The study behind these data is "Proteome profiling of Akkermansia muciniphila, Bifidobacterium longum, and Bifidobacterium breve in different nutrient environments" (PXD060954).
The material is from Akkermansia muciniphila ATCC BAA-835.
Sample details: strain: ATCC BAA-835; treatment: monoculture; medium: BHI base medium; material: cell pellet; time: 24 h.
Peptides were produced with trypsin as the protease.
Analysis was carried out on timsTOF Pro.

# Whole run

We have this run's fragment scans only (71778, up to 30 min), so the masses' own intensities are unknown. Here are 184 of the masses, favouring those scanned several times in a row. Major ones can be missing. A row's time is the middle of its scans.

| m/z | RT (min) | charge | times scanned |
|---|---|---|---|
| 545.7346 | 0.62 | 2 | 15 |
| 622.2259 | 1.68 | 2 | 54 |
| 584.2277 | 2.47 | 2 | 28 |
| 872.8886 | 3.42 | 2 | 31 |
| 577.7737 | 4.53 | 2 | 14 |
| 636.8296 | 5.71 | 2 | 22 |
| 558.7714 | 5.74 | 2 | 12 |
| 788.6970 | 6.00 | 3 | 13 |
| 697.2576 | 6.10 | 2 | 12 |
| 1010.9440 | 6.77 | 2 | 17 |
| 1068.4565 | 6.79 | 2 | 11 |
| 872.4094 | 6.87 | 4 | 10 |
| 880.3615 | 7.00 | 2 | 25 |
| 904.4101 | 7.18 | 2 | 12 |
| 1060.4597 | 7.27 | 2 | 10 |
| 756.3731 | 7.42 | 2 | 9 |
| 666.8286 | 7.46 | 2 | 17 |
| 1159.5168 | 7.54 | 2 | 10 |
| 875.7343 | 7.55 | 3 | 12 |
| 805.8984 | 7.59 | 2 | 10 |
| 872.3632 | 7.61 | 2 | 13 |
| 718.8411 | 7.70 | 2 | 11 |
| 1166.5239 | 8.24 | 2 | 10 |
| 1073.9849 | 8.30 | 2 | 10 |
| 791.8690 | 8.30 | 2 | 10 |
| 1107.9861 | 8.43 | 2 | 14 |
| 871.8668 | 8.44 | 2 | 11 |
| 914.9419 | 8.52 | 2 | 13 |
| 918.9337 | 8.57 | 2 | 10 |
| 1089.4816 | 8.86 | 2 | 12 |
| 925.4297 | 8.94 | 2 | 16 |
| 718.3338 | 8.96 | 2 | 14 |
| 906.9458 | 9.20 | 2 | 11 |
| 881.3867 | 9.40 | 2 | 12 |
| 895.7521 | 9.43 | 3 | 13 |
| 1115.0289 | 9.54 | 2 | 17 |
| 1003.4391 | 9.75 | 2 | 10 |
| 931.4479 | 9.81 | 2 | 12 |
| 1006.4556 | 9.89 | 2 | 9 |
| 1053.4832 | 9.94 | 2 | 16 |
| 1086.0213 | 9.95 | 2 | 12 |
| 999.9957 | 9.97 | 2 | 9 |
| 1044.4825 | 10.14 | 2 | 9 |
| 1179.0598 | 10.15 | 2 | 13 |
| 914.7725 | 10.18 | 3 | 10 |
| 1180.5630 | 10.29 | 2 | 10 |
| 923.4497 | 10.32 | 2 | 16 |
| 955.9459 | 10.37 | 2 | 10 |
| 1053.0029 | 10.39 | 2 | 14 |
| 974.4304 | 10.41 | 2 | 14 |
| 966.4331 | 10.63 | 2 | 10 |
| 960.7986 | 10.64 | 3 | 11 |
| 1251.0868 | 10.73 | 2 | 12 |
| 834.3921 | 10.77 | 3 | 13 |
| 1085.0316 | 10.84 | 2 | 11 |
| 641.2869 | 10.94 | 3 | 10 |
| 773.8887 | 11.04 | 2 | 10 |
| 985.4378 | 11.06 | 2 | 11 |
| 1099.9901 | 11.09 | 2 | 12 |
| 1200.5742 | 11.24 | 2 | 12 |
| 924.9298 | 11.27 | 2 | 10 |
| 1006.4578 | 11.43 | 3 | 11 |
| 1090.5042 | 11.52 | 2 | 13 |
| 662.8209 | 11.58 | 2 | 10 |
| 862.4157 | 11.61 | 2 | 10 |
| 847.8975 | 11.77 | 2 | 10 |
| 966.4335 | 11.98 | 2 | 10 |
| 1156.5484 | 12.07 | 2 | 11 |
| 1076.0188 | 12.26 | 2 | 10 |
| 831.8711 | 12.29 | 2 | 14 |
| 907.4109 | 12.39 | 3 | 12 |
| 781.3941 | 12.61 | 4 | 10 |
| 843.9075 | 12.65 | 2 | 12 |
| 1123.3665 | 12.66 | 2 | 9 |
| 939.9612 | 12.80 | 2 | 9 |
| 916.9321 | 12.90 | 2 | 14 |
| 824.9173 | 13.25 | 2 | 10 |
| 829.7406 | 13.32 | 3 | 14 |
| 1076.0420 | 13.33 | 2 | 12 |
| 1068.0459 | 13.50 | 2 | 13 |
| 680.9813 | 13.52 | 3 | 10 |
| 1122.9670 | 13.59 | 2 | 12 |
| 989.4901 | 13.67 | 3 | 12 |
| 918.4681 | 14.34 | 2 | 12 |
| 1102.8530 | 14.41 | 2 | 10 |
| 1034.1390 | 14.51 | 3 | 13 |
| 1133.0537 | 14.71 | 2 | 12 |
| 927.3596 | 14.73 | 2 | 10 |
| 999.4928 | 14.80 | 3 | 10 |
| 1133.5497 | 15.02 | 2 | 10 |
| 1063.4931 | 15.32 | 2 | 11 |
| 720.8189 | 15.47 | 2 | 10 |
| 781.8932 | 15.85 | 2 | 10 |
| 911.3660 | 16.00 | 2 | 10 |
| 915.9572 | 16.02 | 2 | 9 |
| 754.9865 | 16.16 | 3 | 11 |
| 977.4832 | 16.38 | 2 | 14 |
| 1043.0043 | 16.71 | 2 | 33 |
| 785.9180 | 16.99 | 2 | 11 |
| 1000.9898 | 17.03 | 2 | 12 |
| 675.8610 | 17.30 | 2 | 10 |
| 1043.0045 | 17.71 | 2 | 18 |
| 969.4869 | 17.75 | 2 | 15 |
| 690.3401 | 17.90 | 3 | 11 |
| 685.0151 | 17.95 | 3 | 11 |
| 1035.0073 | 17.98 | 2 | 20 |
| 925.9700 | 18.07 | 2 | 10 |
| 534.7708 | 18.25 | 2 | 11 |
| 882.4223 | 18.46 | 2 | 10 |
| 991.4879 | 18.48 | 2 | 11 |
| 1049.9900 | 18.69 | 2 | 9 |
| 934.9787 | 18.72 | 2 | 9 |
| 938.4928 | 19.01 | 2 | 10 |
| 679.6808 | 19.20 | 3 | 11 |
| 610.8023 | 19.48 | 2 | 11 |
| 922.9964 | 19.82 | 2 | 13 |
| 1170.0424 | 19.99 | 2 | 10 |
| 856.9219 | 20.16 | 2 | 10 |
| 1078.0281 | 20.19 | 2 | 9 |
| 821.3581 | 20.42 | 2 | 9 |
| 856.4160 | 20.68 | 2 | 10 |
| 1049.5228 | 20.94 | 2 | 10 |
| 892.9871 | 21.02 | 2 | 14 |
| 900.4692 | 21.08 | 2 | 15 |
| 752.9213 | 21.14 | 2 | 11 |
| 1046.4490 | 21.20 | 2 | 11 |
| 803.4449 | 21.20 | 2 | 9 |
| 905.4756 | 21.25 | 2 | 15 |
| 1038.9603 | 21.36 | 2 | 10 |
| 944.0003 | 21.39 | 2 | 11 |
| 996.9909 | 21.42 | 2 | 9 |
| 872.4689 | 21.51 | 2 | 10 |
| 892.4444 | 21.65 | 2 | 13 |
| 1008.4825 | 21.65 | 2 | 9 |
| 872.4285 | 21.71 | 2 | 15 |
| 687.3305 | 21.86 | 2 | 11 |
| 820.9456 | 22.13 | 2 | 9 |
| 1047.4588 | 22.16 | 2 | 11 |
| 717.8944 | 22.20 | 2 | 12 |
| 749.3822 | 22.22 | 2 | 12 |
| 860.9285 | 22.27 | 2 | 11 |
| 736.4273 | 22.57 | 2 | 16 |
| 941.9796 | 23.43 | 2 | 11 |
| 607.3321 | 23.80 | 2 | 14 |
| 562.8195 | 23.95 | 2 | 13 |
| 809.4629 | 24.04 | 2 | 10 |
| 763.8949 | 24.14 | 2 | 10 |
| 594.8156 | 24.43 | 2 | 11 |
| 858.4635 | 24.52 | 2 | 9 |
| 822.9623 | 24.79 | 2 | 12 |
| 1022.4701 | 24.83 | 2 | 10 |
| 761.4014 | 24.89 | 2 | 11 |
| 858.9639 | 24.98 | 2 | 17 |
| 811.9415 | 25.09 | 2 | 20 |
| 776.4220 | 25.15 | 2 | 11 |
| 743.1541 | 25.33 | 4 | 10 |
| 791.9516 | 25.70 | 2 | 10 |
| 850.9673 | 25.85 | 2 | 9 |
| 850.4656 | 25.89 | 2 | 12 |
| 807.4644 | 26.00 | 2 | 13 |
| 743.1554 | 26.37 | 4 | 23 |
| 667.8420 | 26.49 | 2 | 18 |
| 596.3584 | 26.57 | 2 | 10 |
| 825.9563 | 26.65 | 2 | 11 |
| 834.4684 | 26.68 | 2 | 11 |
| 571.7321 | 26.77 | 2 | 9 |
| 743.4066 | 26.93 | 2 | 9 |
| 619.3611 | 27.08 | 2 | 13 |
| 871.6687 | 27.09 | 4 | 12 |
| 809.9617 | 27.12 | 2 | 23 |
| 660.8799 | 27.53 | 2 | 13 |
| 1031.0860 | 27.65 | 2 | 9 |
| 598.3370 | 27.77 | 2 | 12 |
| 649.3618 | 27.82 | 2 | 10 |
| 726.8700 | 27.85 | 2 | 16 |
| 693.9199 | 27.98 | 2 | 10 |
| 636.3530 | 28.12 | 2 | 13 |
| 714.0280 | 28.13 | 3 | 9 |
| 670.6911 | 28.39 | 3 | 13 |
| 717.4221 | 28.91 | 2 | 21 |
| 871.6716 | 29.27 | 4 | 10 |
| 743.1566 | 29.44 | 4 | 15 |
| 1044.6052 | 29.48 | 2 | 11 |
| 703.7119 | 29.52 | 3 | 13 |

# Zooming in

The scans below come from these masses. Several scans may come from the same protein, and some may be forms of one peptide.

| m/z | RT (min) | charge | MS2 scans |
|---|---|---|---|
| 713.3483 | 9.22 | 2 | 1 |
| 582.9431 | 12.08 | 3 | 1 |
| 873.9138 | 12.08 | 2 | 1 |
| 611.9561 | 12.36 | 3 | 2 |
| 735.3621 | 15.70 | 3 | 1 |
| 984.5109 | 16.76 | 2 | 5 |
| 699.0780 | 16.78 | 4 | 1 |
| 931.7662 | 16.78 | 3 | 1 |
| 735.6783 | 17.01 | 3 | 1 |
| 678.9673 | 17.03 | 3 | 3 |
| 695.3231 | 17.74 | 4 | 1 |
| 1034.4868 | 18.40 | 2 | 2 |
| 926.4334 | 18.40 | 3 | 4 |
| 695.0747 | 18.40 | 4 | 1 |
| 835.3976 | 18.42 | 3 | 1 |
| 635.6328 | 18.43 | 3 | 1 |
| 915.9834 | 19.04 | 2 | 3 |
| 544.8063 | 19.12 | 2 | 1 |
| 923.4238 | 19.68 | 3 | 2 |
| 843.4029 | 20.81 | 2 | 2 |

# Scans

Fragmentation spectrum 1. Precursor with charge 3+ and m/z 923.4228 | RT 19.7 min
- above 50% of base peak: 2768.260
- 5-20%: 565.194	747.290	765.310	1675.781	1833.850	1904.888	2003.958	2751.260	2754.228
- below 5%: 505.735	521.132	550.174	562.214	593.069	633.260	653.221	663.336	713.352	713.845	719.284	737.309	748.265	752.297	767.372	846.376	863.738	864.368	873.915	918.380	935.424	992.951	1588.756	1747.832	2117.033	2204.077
Proposed peptide: LC(triox)DANSIVASASYTTLTSGHHLMGDR
Confidence: speculative
Interpreted peaks: b5 (565.19), y13^2 (713.35), a7 (737.31), b7-H2O (747.29), b7 (765.31), b8-H2O (846.38), b8 (864.37), y16^2 (873.92), b9-NH3 (918.38), b9 (935.42), y14 (1588.76), y15 (1675.78), y17 (1833.85), y18 (1904.89), y19 (2003.96), y20 (2117.03), y21 (2204.08), prec (2768.26)

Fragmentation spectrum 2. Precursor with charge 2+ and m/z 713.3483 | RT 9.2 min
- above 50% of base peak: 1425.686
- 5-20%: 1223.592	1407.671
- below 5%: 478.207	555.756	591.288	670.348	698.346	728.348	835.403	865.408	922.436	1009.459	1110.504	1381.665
Proposed peptide: TTLTSGHHLMGDR
Confidence: firm
Interpreted peaks: y4 (478.21), y10^2 (555.76), y5 (591.29), a7 (670.35), b7 (698.35), y6 (728.35), b8 (835.40), y7 (865.41), y8 (922.44), y9 (1009.46), y10 (1110.50), y11 (1223.59), prec (1425.69)

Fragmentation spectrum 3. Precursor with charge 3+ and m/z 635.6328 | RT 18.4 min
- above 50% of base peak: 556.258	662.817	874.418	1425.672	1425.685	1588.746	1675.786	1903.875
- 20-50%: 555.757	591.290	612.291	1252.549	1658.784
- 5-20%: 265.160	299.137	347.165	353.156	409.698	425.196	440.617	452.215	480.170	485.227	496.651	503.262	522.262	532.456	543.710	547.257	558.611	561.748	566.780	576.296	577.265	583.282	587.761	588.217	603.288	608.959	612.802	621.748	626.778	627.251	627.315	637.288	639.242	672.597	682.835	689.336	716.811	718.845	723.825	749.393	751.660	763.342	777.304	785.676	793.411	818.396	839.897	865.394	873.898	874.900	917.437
Against scan 2, this peptide measures about 479.19 Da heavier. The peaks in common include that scan's y5, y7 and y10^2.
Proposed peptide: ASASYTTLTSGHHLMGDR
Confidence: firm
Interpreted peaks: b4-H2O (299.14), y3 (347.17), y10^2 (555.76), y5 (591.29), y11-H2O^2 (603.29), y11^2 (612.29), y12^2 (662.82), y7 (865.39), y16^2 (873.90), y17^2 (917.44), y13 (1425.69), y14 (1588.75), y15-NH3 (1658.78), y15 (1675.79)

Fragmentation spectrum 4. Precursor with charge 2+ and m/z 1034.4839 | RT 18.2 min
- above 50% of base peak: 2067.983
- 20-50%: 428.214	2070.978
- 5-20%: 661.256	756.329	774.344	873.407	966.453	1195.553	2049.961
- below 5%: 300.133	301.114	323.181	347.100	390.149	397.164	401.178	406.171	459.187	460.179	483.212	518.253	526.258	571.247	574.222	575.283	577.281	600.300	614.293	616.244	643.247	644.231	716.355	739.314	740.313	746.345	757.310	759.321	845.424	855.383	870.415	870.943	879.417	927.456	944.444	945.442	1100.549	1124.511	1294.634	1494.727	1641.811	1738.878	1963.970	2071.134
Proposed peptide: LC(cam)DANSIVASASYTTLTSGH
Confidence: firm
Interpreted peaks: y3 (300.13), internal-DAN (301.11), internal-C(cam)DA (347.10), y4 (401.18), b4 (460.18), b5 (574.22), b6-H2O (643.25), b6-NH3 (644.23), b6 (661.26), y7 (716.36), a7 (746.35), b7-H2O (756.33), b7-NH3 (757.31), b7 (774.34), b8 (873.41), y8 (879.42), b9 (944.44), b9 isotope (945.44), y9 (966.45), y11 (1124.51), y12 (1195.55), y13 (1294.63), y15 (1494.73)

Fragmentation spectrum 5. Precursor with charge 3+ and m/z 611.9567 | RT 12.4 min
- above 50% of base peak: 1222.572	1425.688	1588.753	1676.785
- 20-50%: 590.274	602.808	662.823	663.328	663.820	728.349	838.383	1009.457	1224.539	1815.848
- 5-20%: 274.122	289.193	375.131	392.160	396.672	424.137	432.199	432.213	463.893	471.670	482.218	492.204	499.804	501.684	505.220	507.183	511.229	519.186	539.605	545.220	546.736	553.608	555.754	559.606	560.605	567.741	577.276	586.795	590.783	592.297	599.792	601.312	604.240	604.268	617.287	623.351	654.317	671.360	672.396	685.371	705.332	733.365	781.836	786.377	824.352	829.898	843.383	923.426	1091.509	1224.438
Against scan 3, the neutral mass is about 71.03 Da lighter. The peaks in common include that scan's y10^2, y12^2, y13 and y14. Shifted by that mass, divided by the ion's charge: that scan's y16^2 to 838.38 (y15^2 here).
Proposed peptide: SASYTTLTSGHHLMGDR
Confidence: good
Interpreted peaks: b5-H2O (492.20), y10^2 (555.75), y12-NH3^2 (654.32), y12^2 (662.82), y12^2 isotope (663.33), y6 (728.35), y14-NH3^2 (786.38), y15^2 (838.38), y9 (1009.46), y13 (1425.69), y14 (1588.75)

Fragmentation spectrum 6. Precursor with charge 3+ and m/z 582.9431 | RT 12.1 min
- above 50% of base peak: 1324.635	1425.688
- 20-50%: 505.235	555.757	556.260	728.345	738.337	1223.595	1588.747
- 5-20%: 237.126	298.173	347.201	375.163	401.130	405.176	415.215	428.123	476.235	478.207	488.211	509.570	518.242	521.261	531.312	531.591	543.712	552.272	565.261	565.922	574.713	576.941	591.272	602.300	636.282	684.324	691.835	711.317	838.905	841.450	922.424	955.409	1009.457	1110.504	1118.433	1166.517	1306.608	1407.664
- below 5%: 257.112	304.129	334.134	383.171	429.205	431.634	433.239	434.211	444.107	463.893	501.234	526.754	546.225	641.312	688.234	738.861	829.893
Against scan 5, this peptide measures about 87.04 Da lighter. The peaks in common include that scan's y6, y9, y10^2, y13 and y14.
Proposed peptide: ASYTTLTSGHHLMGDR
Confidence: firm
Interpreted peaks: b3-H2O (304.13), b4-H2O (405.18), y4 (478.21), b10-H2O^2 (501.23), y9^2 (505.24), y10^2 (555.76), y10^2 isotope (556.26), prec-H2O^3 (576.94), b13-H2O^2 (691.84), y6-NH3 (711.32), y6 (728.35), y15-NH3^2 (829.89), y8 (922.42), y9 (1009.46), y10 (1110.50), y11 (1223.60), y12-H2O (1306.61), y12 (1324.64), y13-H2O (1407.66), y13 (1425.69), y14 (1588.75)

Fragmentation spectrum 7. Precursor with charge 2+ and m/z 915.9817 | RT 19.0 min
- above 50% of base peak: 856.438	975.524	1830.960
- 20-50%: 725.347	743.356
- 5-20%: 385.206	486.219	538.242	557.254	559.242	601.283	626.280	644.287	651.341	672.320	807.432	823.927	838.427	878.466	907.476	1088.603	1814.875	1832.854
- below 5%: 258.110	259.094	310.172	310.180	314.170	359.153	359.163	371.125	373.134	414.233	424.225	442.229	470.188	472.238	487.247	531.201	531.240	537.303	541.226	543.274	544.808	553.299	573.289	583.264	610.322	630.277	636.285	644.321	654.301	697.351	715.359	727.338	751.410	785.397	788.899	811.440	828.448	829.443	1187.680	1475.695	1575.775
Proposed peptide: ALAEGDSVIPAGVNLNYK
Confidence: firm
Interpreted peaks: internal-AEG (258.11), y2 (310.17), internal-LAE (314.17), internal-GDSV (359.15), internal-AEGD (373.13), b4 (385.21), a5 (414.23), y3 (424.23), b5 (442.23), y4 (537.30), y10^2 (544.81), b6 (557.25), b7-H2O (626.28), b7 (644.29), y5 (651.34), y14-NH3^2 (715.36), b8-H2O (725.35), b8 (743.36), y7 (807.43), y16^2 (823.93), a9 (828.45), b9-H2O (838.43), b9 (856.44), y8 (878.47), prec-NH3^2 (907.48), y9 (975.52), y10 (1088.60), y11 (1187.68), y15 (1575.78), prec (1830.96)

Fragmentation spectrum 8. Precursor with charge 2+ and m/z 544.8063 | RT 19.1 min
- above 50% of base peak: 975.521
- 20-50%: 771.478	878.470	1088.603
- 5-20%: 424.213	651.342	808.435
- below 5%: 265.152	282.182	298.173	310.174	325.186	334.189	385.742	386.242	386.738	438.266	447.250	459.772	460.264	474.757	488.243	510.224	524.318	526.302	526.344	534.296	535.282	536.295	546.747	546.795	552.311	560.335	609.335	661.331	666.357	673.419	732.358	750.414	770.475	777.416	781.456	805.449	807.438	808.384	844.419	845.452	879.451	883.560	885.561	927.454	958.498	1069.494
Relative to scan 7, this peptide measures about 742.35 Da lighter. Recurring here: scan 7's y2, y5, y7, y8 and y9.
Proposed peptide: IPAGVNLNYK
Confidence: firm
Interpreted peaks: b3 (282.18), y2 (310.17), internal-PAGV (325.19), y3 (424.21), b5 (438.27), a6 (524.32), b6-H2O (534.30), b6-NH3 (535.28), prec-NH3^2 (536.30), b6 (552.31), y5 (651.34), y6 (750.41), y7 (807.44), y8 (878.47), y9-NH3 (958.50), y9 (975.52), prec (1088.60)

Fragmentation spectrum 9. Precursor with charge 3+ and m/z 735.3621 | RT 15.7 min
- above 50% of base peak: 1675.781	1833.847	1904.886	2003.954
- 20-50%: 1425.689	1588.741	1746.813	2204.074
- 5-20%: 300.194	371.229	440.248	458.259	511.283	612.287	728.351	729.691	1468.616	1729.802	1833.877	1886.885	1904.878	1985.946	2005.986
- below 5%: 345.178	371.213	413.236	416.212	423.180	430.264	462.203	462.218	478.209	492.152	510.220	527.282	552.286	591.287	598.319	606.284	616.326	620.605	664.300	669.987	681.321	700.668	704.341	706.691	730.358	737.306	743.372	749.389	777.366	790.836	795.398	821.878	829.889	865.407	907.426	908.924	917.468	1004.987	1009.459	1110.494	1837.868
Relative to scan 3, this peptide measures about 299.19 Da heavier. Shared peaks include scan 3's y5, y7, y13, y14 and y15.
Proposed peptide: SIVASASYTTLTSGHHLMGDR
Confidence: firm
Interpreted peaks: b3 (300.19), b4 (371.23), a5 (430.26), b5-H2O (440.25), b5 (458.26), y4 (478.21), b6-H2O (511.28), y5 (591.29), b7-H2O (598.32), b7 (616.33), y13-H2O^2 (704.34), y6 (728.35), prec-NH3^3 (729.69), y15-NH3^2 (829.89), y7 (865.41), y17-NH3^2 (908.92), y9 (1009.46), y10 (1110.49), y13 (1425.69), y14 (1588.74), y15 (1675.78), y16-NH3 (1729.80), y16 (1746.81), y17 (1833.85), y18-H2O (1886.89), y18 (1904.89), y19-H2O (1985.95), y19 (2003.95), prec (2204.07)

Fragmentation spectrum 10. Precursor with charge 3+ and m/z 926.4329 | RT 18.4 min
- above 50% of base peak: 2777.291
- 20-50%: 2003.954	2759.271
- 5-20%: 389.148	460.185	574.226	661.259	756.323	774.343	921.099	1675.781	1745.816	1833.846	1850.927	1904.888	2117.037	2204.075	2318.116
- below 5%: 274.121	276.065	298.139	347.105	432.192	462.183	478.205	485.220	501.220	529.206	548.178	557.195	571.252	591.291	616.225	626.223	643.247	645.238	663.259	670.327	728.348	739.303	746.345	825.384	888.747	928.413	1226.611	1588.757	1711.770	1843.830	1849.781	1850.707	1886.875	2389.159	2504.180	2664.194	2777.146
Against scan 9, the neutral mass is about 573.21 Da heavier. The peaks in common include that scan's y4, y5, y6, y14, y15, y17, y18 and y19.
Proposed peptide: LC(cam)DANSIVASASYTTLTSGHHLMGDR
Confidence: firm
Interpreted peaks: b2 (274.12), internal-C(cam)D (276.07), b3 (389.15), a4 (432.19), b4 (460.19), y4 (478.21), b5-NH3 (557.20), b5 (574.23), y5 (591.29), b6-H2O (643.25), b6 (661.26), y6 (728.35), a7 (746.35), b7 (774.34), y14 (1588.76), y15 (1675.78), y17 (1833.85), y18-H2O (1886.88), y18 (1904.89), y19 (2003.95), y20 (2117.04), y21 (2204.08), y22 (2318.12), y23 (2389.16), y24 (2504.18), y25 (2664.19), prec (2777.29)

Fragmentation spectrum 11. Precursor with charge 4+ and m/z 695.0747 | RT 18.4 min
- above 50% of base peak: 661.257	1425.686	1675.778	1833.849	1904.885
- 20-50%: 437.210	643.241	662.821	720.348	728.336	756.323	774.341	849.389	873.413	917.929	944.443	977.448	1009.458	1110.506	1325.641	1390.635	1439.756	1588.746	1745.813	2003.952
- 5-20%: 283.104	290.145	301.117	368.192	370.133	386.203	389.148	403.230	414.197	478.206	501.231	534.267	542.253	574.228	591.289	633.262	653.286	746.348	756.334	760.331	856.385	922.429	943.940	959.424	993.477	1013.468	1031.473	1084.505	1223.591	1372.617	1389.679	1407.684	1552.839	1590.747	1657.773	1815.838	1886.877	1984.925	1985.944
The same neutral mass as scan 10, in a different charge state and at about the same time. The peaks in common include scan 10's b7, y4, y5, y14, y15, y17, y18 and y19.
Proposed peptide: LC(cam)DANSIVASASYTTLTSGHHLMGDR
Confidence: firm
Interpreted peaks: y2 (290.15), internal-ANSI (386.20), b3 (389.15), y4 (478.21), b5 (574.23), y5 (591.29), a6 (633.26), b6-H2O (643.24), b6 (661.26), y12^2 (662.82), a7 (746.35), b7-H2O (756.33), b7 (774.34), b8-NH3 (856.39), b8 (873.41), y8 (922.43), y18-H2O^2 (943.94), b9 (944.44), y19-H2O^2 (993.48), y9 (1009.46), b10-H2O (1013.47), b10 (1031.47), b11-H2O (1084.51), y10 (1110.51), y11 (1223.59), y13-H2O (1407.68), y13 (1425.69), y14 (1588.75), y15-H2O (1657.77), y15 (1675.78), y17-H2O (1815.84), y17 (1833.85), y18-H2O (1886.88), y18 (1904.89), y19-H2O (1985.94), y19 (2003.95)
Apparently also in the isolation window: EGNLQEWMIDR, charge 2, m/z 695.82; its peaks: y3 (403.23), b4 (414.20), y4 (534.27), b5 (542.25), y5 (720.35), y6 (849.39), y7 (977.45)

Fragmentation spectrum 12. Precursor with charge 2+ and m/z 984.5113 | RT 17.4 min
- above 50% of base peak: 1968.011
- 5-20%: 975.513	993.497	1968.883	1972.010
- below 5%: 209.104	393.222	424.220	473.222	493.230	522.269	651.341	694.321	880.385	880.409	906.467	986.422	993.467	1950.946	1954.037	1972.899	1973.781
Relative to scan 7, this peptide measures about 137.06 Da heavier. Shared peaks include scan 7's y3, y5 and y9. Moved by the same mass: scan 7's b4 to 522.27 (b5 here), b6 to 694.32 (b7 here), b8 to 880.41 (b9 here), b9 to 993.50 (b10 here).
Proposed peptide: HALAEGDSVIPAGVNLNYK
Confidence: good
Interpreted peaks: b2 (209.10), b4 (393.22), y3 (424.22), b5 (522.27), y5 (651.34), b7 (694.32), b9 (880.41), y9 (975.51), b10 (993.50), prec (1968.01)

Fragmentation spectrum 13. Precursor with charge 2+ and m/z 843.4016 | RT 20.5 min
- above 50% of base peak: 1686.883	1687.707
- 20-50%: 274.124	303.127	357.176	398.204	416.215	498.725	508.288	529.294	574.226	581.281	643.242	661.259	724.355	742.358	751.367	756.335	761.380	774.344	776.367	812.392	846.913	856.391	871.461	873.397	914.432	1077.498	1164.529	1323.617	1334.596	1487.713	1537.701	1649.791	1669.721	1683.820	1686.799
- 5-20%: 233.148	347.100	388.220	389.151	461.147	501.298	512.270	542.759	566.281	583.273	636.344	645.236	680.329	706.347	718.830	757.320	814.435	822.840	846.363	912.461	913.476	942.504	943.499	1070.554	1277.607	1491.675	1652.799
Compared with scan 4, this peptide measures about 382.16 Da lighter. Recurring here: that scan's b5, b6 and b7. Shifted by that mass: scan 4's y11 to 742.36 (y7 here), y13 to 912.46 (y9 here).
Proposed peptide: LC(cam)DANSIVASASYTTL
Confidence: firm
Interpreted peaks: y2 (233.15), b2 (274.12), internal-C(cam)DA (347.10), b3 (389.15), y5-H2O (566.28), b5 (574.23), b6-H2O (643.24), b6 (661.26), y7-H2O (724.36), y7 (742.36), b7-H2O (756.34), b7-NH3 (757.32), b7 (774.34), b8-NH3 (856.39), y9 (912.46), b13-H2O (1334.60)

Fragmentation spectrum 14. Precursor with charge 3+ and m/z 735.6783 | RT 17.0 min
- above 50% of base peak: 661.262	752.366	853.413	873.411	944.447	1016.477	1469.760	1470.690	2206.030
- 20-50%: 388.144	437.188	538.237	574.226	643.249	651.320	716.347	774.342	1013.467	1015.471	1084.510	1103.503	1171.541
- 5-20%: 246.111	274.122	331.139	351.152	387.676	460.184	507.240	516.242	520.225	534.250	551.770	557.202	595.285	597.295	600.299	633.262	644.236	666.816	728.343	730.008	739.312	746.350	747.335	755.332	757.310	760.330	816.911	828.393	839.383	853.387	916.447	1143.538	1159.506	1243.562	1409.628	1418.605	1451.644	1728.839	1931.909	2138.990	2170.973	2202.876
Compared with scan 4, this peptide measures about 137.06 Da heavier. Shared peaks include that scan's b4, b5, b6, b7, b8 and b9. Shifted by that mass: scan 4's y3 to 437.19 (y4 here), y4 to 538.24 (y5 here), y7 to 853.41 (y8 here), y8 to 1016.48 (y9 here), y9 to 1103.50 (y10 here).
Proposed peptide: LC(cam)DANSIVASASYTTLTSGHH
Confidence: firm
Interpreted peaks: b2 (274.12), internal-DANS (388.14), y4 (437.19), b4 (460.18), y5-H2O (520.23), y5 (538.24), b5-NH3 (557.20), b5 (574.23), a6 (633.26), b6-H2O (643.25), b6-NH3 (644.24), y6 (651.32), b6 (661.26), y13^2 (666.82), y14^2 (716.35), prec-NH3^3 (730.01), a7 (746.35), y7 (752.37), b7-NH3 (757.31), b7 (774.34), y8 (853.41), b8 (873.41), a9 (916.45), b9 (944.45), b10-H2O (1013.47), y9 (1016.48), b11-H2O (1084.51), y10 (1103.50), b12-H2O (1171.54), y12-H2O (1243.56), y17-NH3 (1728.84), y19 (1931.91)

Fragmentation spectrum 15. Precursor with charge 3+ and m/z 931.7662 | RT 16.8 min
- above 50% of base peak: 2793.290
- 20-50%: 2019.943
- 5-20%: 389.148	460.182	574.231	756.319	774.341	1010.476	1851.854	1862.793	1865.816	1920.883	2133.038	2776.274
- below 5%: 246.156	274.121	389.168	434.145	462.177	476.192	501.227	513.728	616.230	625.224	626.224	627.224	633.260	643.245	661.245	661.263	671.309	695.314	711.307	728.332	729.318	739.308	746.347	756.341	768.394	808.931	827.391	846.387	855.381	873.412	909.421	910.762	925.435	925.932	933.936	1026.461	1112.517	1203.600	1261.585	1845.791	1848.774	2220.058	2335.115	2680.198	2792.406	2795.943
Compared with scan 10, the neutral mass is about 16.00 Da heavier. The peaks in common include that scan's b2, b3, b4, b5, b6 and b7. Shifted by that mass: scan 10's y18 to 1920.88, y19 to 2019.94, y20 to 2133.04, y21 to 2220.06, y25 to 2680.20.
Proposed peptide: LC(cam)DANSIVASASYTTLTSGHHLM(ox)GDR
Confidence: good
Interpreted peaks: b2 (274.12), b3 (389.15), b4 (460.18), y4-H2O (476.19), b5 (574.23), a6 (633.26), b6-H2O (643.25), b6 (661.26), a7 (746.35), b7-H2O (756.34), b7 (774.34), y15^2 (846.39), b8 (873.41), y17^2 (925.44), y17^2 isotope (925.93), y19^2 (1010.48), y18 (1920.88), y19 (2019.94), y20 (2133.04), y21 (2220.06), y25 (2680.20), prec (2793.29)

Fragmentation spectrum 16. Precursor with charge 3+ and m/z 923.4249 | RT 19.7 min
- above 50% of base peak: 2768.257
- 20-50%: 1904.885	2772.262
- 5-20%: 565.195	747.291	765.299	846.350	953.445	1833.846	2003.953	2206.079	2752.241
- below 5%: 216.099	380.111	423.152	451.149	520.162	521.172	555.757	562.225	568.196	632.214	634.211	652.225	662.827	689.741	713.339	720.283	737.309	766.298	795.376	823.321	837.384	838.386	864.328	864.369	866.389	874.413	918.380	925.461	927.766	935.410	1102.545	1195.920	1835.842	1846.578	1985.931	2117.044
Proposed peptide: LC(triox)DANSIVASASYTTLTSGHHLMGDR
Confidence: tentative
Interpreted peaks: b3 (380.11), a4 (423.15), b4 (451.15), y10^2 (555.76), b5 (565.20), b6-H2O (634.21), b6 (652.23), y12^2 (662.83), y13^2 (713.34), a7 (737.31), b7-H2O (747.29), b7 (765.30), b7 isotope (766.30), y15^2 (838.39), b8-H2O (846.35), b8 (864.37), b9-NH3 (918.38), b9 (935.41), y21^2 (1102.55), y17 (1833.85), y18 (1904.89), y19-H2O (1985.93), y19 (2003.95), y20 (2117.04), prec (2768.26)

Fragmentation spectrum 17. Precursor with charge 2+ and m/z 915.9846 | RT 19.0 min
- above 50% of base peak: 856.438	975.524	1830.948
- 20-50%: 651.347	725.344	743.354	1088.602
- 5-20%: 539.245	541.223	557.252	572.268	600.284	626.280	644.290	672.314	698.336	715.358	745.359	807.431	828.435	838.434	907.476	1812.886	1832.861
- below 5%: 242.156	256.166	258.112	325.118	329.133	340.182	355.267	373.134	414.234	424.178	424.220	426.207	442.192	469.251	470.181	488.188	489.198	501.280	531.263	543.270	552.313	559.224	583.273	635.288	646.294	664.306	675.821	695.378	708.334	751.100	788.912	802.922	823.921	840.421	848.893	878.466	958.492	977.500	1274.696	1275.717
Same precursor as scan 7 and at about the same time. The peaks in common include that scan's b9, y3, y5, y7, y8, y9, y10 and y16^2.
Proposed peptide: ALAEGDSVIPAGVNLNYK
Confidence: firm
Interpreted peaks: b3 (256.17), internal-AEGD (373.13), y3 (424.22), b6-H2O (539.25), internal-PAGVNL (552.31), b6 (557.25), b7-H2O (626.28), b7 (644.29), y5 (651.35), y13^2 (695.38), y14-NH3^2 (715.36), b8-H2O (725.34), b8 (743.35), y7 (807.43), y16^2 (823.92), b9-H2O (838.43), b9 (856.44), y8 (878.47), prec-NH3^2 (907.48), y9-NH3 (958.49), y9 (975.52), y10 (1088.60), y12 (1274.70), prec (1830.95)

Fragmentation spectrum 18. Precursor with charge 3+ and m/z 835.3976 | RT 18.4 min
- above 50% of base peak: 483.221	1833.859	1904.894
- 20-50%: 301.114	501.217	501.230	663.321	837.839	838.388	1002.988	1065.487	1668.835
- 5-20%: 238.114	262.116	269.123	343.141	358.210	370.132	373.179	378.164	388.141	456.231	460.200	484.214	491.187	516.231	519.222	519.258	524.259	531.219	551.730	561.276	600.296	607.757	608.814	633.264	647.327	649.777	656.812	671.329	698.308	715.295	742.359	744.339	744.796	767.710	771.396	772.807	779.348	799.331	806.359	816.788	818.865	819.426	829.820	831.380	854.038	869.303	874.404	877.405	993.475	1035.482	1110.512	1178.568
Relative to scan 11, the neutral mass is about 273.10 Da lighter. Shared peaks include scan 11's y10, y17 and y18. Shifted by that mass: that scan's b7 to 501.23 (b5 here), b9 to 671.33 (b7 here).
Proposed peptide: DANSIVASASYTTLTSGHHLMGDR
Confidence: good
Interpreted peaks: b3 (301.11), b4-H2O (370.13), b4 (388.14), y4-H2O (460.20), b5-H2O (483.22), b5 (501.23), b6 (600.30), b7 (671.33), y15^2 (838.39), y19-H2O^2 (993.48), y10 (1110.51), y17 (1833.86), y18 (1904.89)

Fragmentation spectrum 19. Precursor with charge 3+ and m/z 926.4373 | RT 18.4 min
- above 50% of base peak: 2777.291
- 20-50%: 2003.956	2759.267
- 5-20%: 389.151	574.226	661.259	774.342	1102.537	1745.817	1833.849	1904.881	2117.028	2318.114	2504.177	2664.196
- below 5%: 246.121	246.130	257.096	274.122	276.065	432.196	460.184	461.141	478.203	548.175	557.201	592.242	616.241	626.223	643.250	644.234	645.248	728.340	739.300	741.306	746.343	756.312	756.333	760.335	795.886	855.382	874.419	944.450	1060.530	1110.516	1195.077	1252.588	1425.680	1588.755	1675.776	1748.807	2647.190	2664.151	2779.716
The same precursor as scan 10 and at about the same time. Recurring here: scan 10's y15, y17, y18, y19, y20, y22, y24 and y25.
Proposed peptide: LC(cam)DANSIVASASYTTLTSGHHLMGDR
Confidence: firm
Interpreted peaks: a2 (246.13), b2 (274.12), internal-C(cam)D (276.07), b3 (389.15), b4 (460.18), internal-C(cam)DAN (461.14), y4 (478.20), b5-NH3 (557.20), b5 (574.23), b6-H2O (643.25), b6-NH3 (644.23), b6 (661.26), y6 (728.34), a7 (746.34), b7-H2O (756.33), b7 (774.34), b9 (944.45), y10 (1110.52), y23^2 (1195.08), y24^2 (1252.59), y13 (1425.68), y14 (1588.76), y15 (1675.78), y17 (1833.85), y18 (1904.88), y19 (2003.96), y20 (2117.03), y22 (2318.11), y24 (2504.18), y25-NH3 (2647.19), y25 (2664.20), prec (2777.29)

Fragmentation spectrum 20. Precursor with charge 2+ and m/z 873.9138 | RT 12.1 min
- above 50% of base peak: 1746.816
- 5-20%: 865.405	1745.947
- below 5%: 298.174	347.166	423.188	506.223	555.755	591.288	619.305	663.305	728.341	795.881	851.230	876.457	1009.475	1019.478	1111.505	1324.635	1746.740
Same neutral mass as scan 6, in a different charge state and at about the same time. Recurring here: scan 6's y6, y10^2 and y12.
Proposed peptide: ASYTTLTSGHHLMGDR
Confidence: good
Interpreted peaks: y3 (347.17), b4 (423.19), b5-H2O (506.22), y10^2 (555.76), y5 (591.29), b6-H2O (619.31), y6 (728.34), y7 (865.41), b10 (1019.48), y12 (1324.64), prec (1746.82)

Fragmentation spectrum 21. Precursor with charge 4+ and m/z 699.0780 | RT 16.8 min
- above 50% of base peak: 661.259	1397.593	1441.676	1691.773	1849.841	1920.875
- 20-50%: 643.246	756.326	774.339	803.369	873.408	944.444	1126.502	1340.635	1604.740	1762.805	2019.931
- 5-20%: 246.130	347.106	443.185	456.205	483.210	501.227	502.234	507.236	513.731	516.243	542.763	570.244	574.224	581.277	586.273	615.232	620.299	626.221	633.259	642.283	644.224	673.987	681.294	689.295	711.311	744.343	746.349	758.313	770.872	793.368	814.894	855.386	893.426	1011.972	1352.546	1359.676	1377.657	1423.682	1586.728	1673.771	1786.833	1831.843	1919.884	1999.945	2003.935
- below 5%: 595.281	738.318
The same neutral mass as scan 15, in a different charge state and at about the same time. Recurring here: scan 15's b5, b6, b7, b8, y18 and y19.
Proposed peptide: LC(cam)DANSIVASASYTTLTSGHHLM(ox)GDR
Confidence: firm
Interpreted peaks: b5 (574.22), y11^2 (620.30), a6 (633.26), b6-H2O (643.25), b6-NH3 (644.22), b6 (661.26), y19^3 (673.99), y6 (744.34), a7 (746.35), b7-H2O (756.33), b7 (774.34), b8 (873.41), b9 (944.44), y10 (1126.50), y12 (1340.64), y13-H2O (1423.68), y13 (1441.68), y14-H2O (1586.73), y14 (1604.74), y15-H2O (1673.77), y15 (1691.77), y16 (1762.81), y17-H2O (1831.84), y17 (1849.84), y18 (1920.88), y19 (2019.93)

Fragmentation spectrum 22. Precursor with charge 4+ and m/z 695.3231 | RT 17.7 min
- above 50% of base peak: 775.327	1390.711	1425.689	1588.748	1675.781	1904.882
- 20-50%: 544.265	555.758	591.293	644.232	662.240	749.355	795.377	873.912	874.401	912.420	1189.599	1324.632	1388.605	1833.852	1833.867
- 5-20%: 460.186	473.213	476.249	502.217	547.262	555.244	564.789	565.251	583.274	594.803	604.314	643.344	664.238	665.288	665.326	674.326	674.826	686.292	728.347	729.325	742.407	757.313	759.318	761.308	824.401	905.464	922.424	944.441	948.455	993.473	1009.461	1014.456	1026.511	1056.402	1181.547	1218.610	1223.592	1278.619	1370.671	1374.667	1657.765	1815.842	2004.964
Compared with scan 19, this peptide measures about 0.97 Da heavier. Recurring here: scan 19's b4, y6, y13, y14, y15, y17 and y18. Shifted by that mass: scan 19's b6 to 662.24, b7 to 775.33.
Proposed peptide: LC(cam)DAN(deam)SIVASASYTTLTSGHHLMGDR
Confidence: good
Interpreted peaks: b4 (460.19), y10^2 (555.76), y5 (591.29), b6-H2O (644.23), b6 (662.24), y6 (728.35), b7-H2O (757.31), b7 (775.33), y16^2 (873.91), b8 (874.40), y8 (922.42), y18-NH3^2 (944.44), y19-H2O^2 (993.47), y9 (1009.46), b10-H2O (1014.46), y11 (1223.59), y12 (1324.63), y13 (1425.69), y14 (1588.75), y15-H2O (1657.77), y15 (1675.78), y17-H2O (1815.84), y17 (1833.85), y18 (1904.88)

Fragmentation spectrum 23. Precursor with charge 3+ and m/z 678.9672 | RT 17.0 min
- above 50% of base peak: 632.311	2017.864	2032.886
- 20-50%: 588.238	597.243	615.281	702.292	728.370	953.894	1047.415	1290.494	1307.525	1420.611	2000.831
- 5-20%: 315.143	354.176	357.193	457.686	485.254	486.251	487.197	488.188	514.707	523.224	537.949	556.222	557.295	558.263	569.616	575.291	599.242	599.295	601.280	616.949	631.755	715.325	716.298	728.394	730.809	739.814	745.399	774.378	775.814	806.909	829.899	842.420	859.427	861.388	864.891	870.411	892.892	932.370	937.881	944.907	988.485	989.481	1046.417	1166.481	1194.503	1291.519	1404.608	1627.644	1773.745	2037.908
Proposed peptide: DTSFHNETNFN(-nh3)LGWQNK
Confidence: tentative
Other possibilities: DTSFHNETNFNLGWQN(-nh3)K (speculative); DTSFHNETNFNLGWQ(-nh3)NK (speculative)
Too few site-determining ions to place the modification firmly.
Interpreted peaks (top candidate): internal-LGW (357.19), b8-H2O^2 (457.69), b9-H2O^2 (514.71), y4-NH3 (558.26), y4 (575.29), b5 (588.24), b10^2 (597.24), y5-NH3 (615.28), y5 (632.31), b6 (702.29), y12-H2O^2 (715.33), y6-NH3 (728.37), b13^2 (730.81), y6 (745.40), y7 (842.42), b8 (932.37), b16^2 (944.91), y8 (989.48), b9 (1046.42), b11 (1290.49)

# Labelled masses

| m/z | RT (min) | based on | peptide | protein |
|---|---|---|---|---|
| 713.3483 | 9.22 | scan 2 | TTLTSGHHLMGDR | Uncharacterized protein (B2UNG1) |
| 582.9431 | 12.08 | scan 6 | ASYTTLTSGHHLMGDR | Uncharacterized protein (B2UNG1) |
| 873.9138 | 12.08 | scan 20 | ASYTTLTSGHHLMGDR | Uncharacterized protein (B2UNG1) |
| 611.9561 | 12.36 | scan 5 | SASYTTLTSGHHLMGDR | Uncharacterized protein (B2UNG1) |
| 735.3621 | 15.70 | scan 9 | SIVASASYTTLTSGHHLMGDR | Uncharacterized protein (B2UNG1) |
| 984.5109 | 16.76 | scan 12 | HALAEGDSVIPAGVNLNYK | Uncharacterized protein (B2UNG1) |
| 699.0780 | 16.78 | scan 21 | LC(cam)DANSIVASASYTTLTSGHHLM(ox)GDR | Uncharacterized protein (B2UNG1) |
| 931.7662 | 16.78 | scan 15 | LC(cam)DANSIVASASYTTLTSGHHLM(ox)GDR | Uncharacterized protein (B2UNG1) |
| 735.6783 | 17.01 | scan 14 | LC(cam)DANSIVASASYTTLTSGHH | Uncharacterized protein (B2UNG1) |
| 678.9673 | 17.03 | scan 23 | DTSFHNETNFN(-nh3)LGWQNK (uncertain) | Uncharacterized protein (B2UNG1), if the peptide is right |
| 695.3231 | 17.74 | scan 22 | LC(cam)DAN(deam)SIVASASYTTLTSGHHLMGDR | Uncharacterized protein (B2UNG1) |
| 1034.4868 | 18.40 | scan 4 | LC(cam)DANSIVASASYTTLTSGH | Uncharacterized protein (B2UNG1) |
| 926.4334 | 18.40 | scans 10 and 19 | LC(cam)DANSIVASASYTTLTSGHHLMGDR | Uncharacterized protein (B2UNG1) |
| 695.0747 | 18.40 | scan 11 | LC(cam)DANSIVASASYTTLTSGHHLMGDR | Uncharacterized protein (B2UNG1) |
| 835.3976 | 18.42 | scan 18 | DANSIVASASYTTLTSGHHLMGDR | Uncharacterized protein (B2UNG1) |
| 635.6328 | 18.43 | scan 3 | ASASYTTLTSGHHLMGDR | Uncharacterized protein (B2UNG1) |
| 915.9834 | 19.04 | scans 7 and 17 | ALAEGDSVIPAGVNLNYK | Uncharacterized protein (B2UNG1) |
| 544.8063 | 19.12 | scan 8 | IPAGVNLNYK | Uncharacterized protein (B2UNG1) |
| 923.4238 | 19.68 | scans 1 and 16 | LC(triox)DANSIVASASYTTLTSGHHLMGDR (only a guess) | Uncharacterized protein (B2UNG1), if the peptide is right |
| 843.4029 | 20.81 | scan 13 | LC(cam)DANSIVASASYTTL | Uncharacterized protein (B2UNG1) |

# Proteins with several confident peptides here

- Scans 2, 3, 4, 5, 6, 7, 8, 9, 10, 11, 12, 13, 14, 15, 17, 18, 19, 20, 21 and 22: 13 peptides of Uncharacterized protein (Amuc_0435, B2UNG1). These scans cover residues 65-109 of its 294 residues. Scans 1, 16 and 23 may belong here too.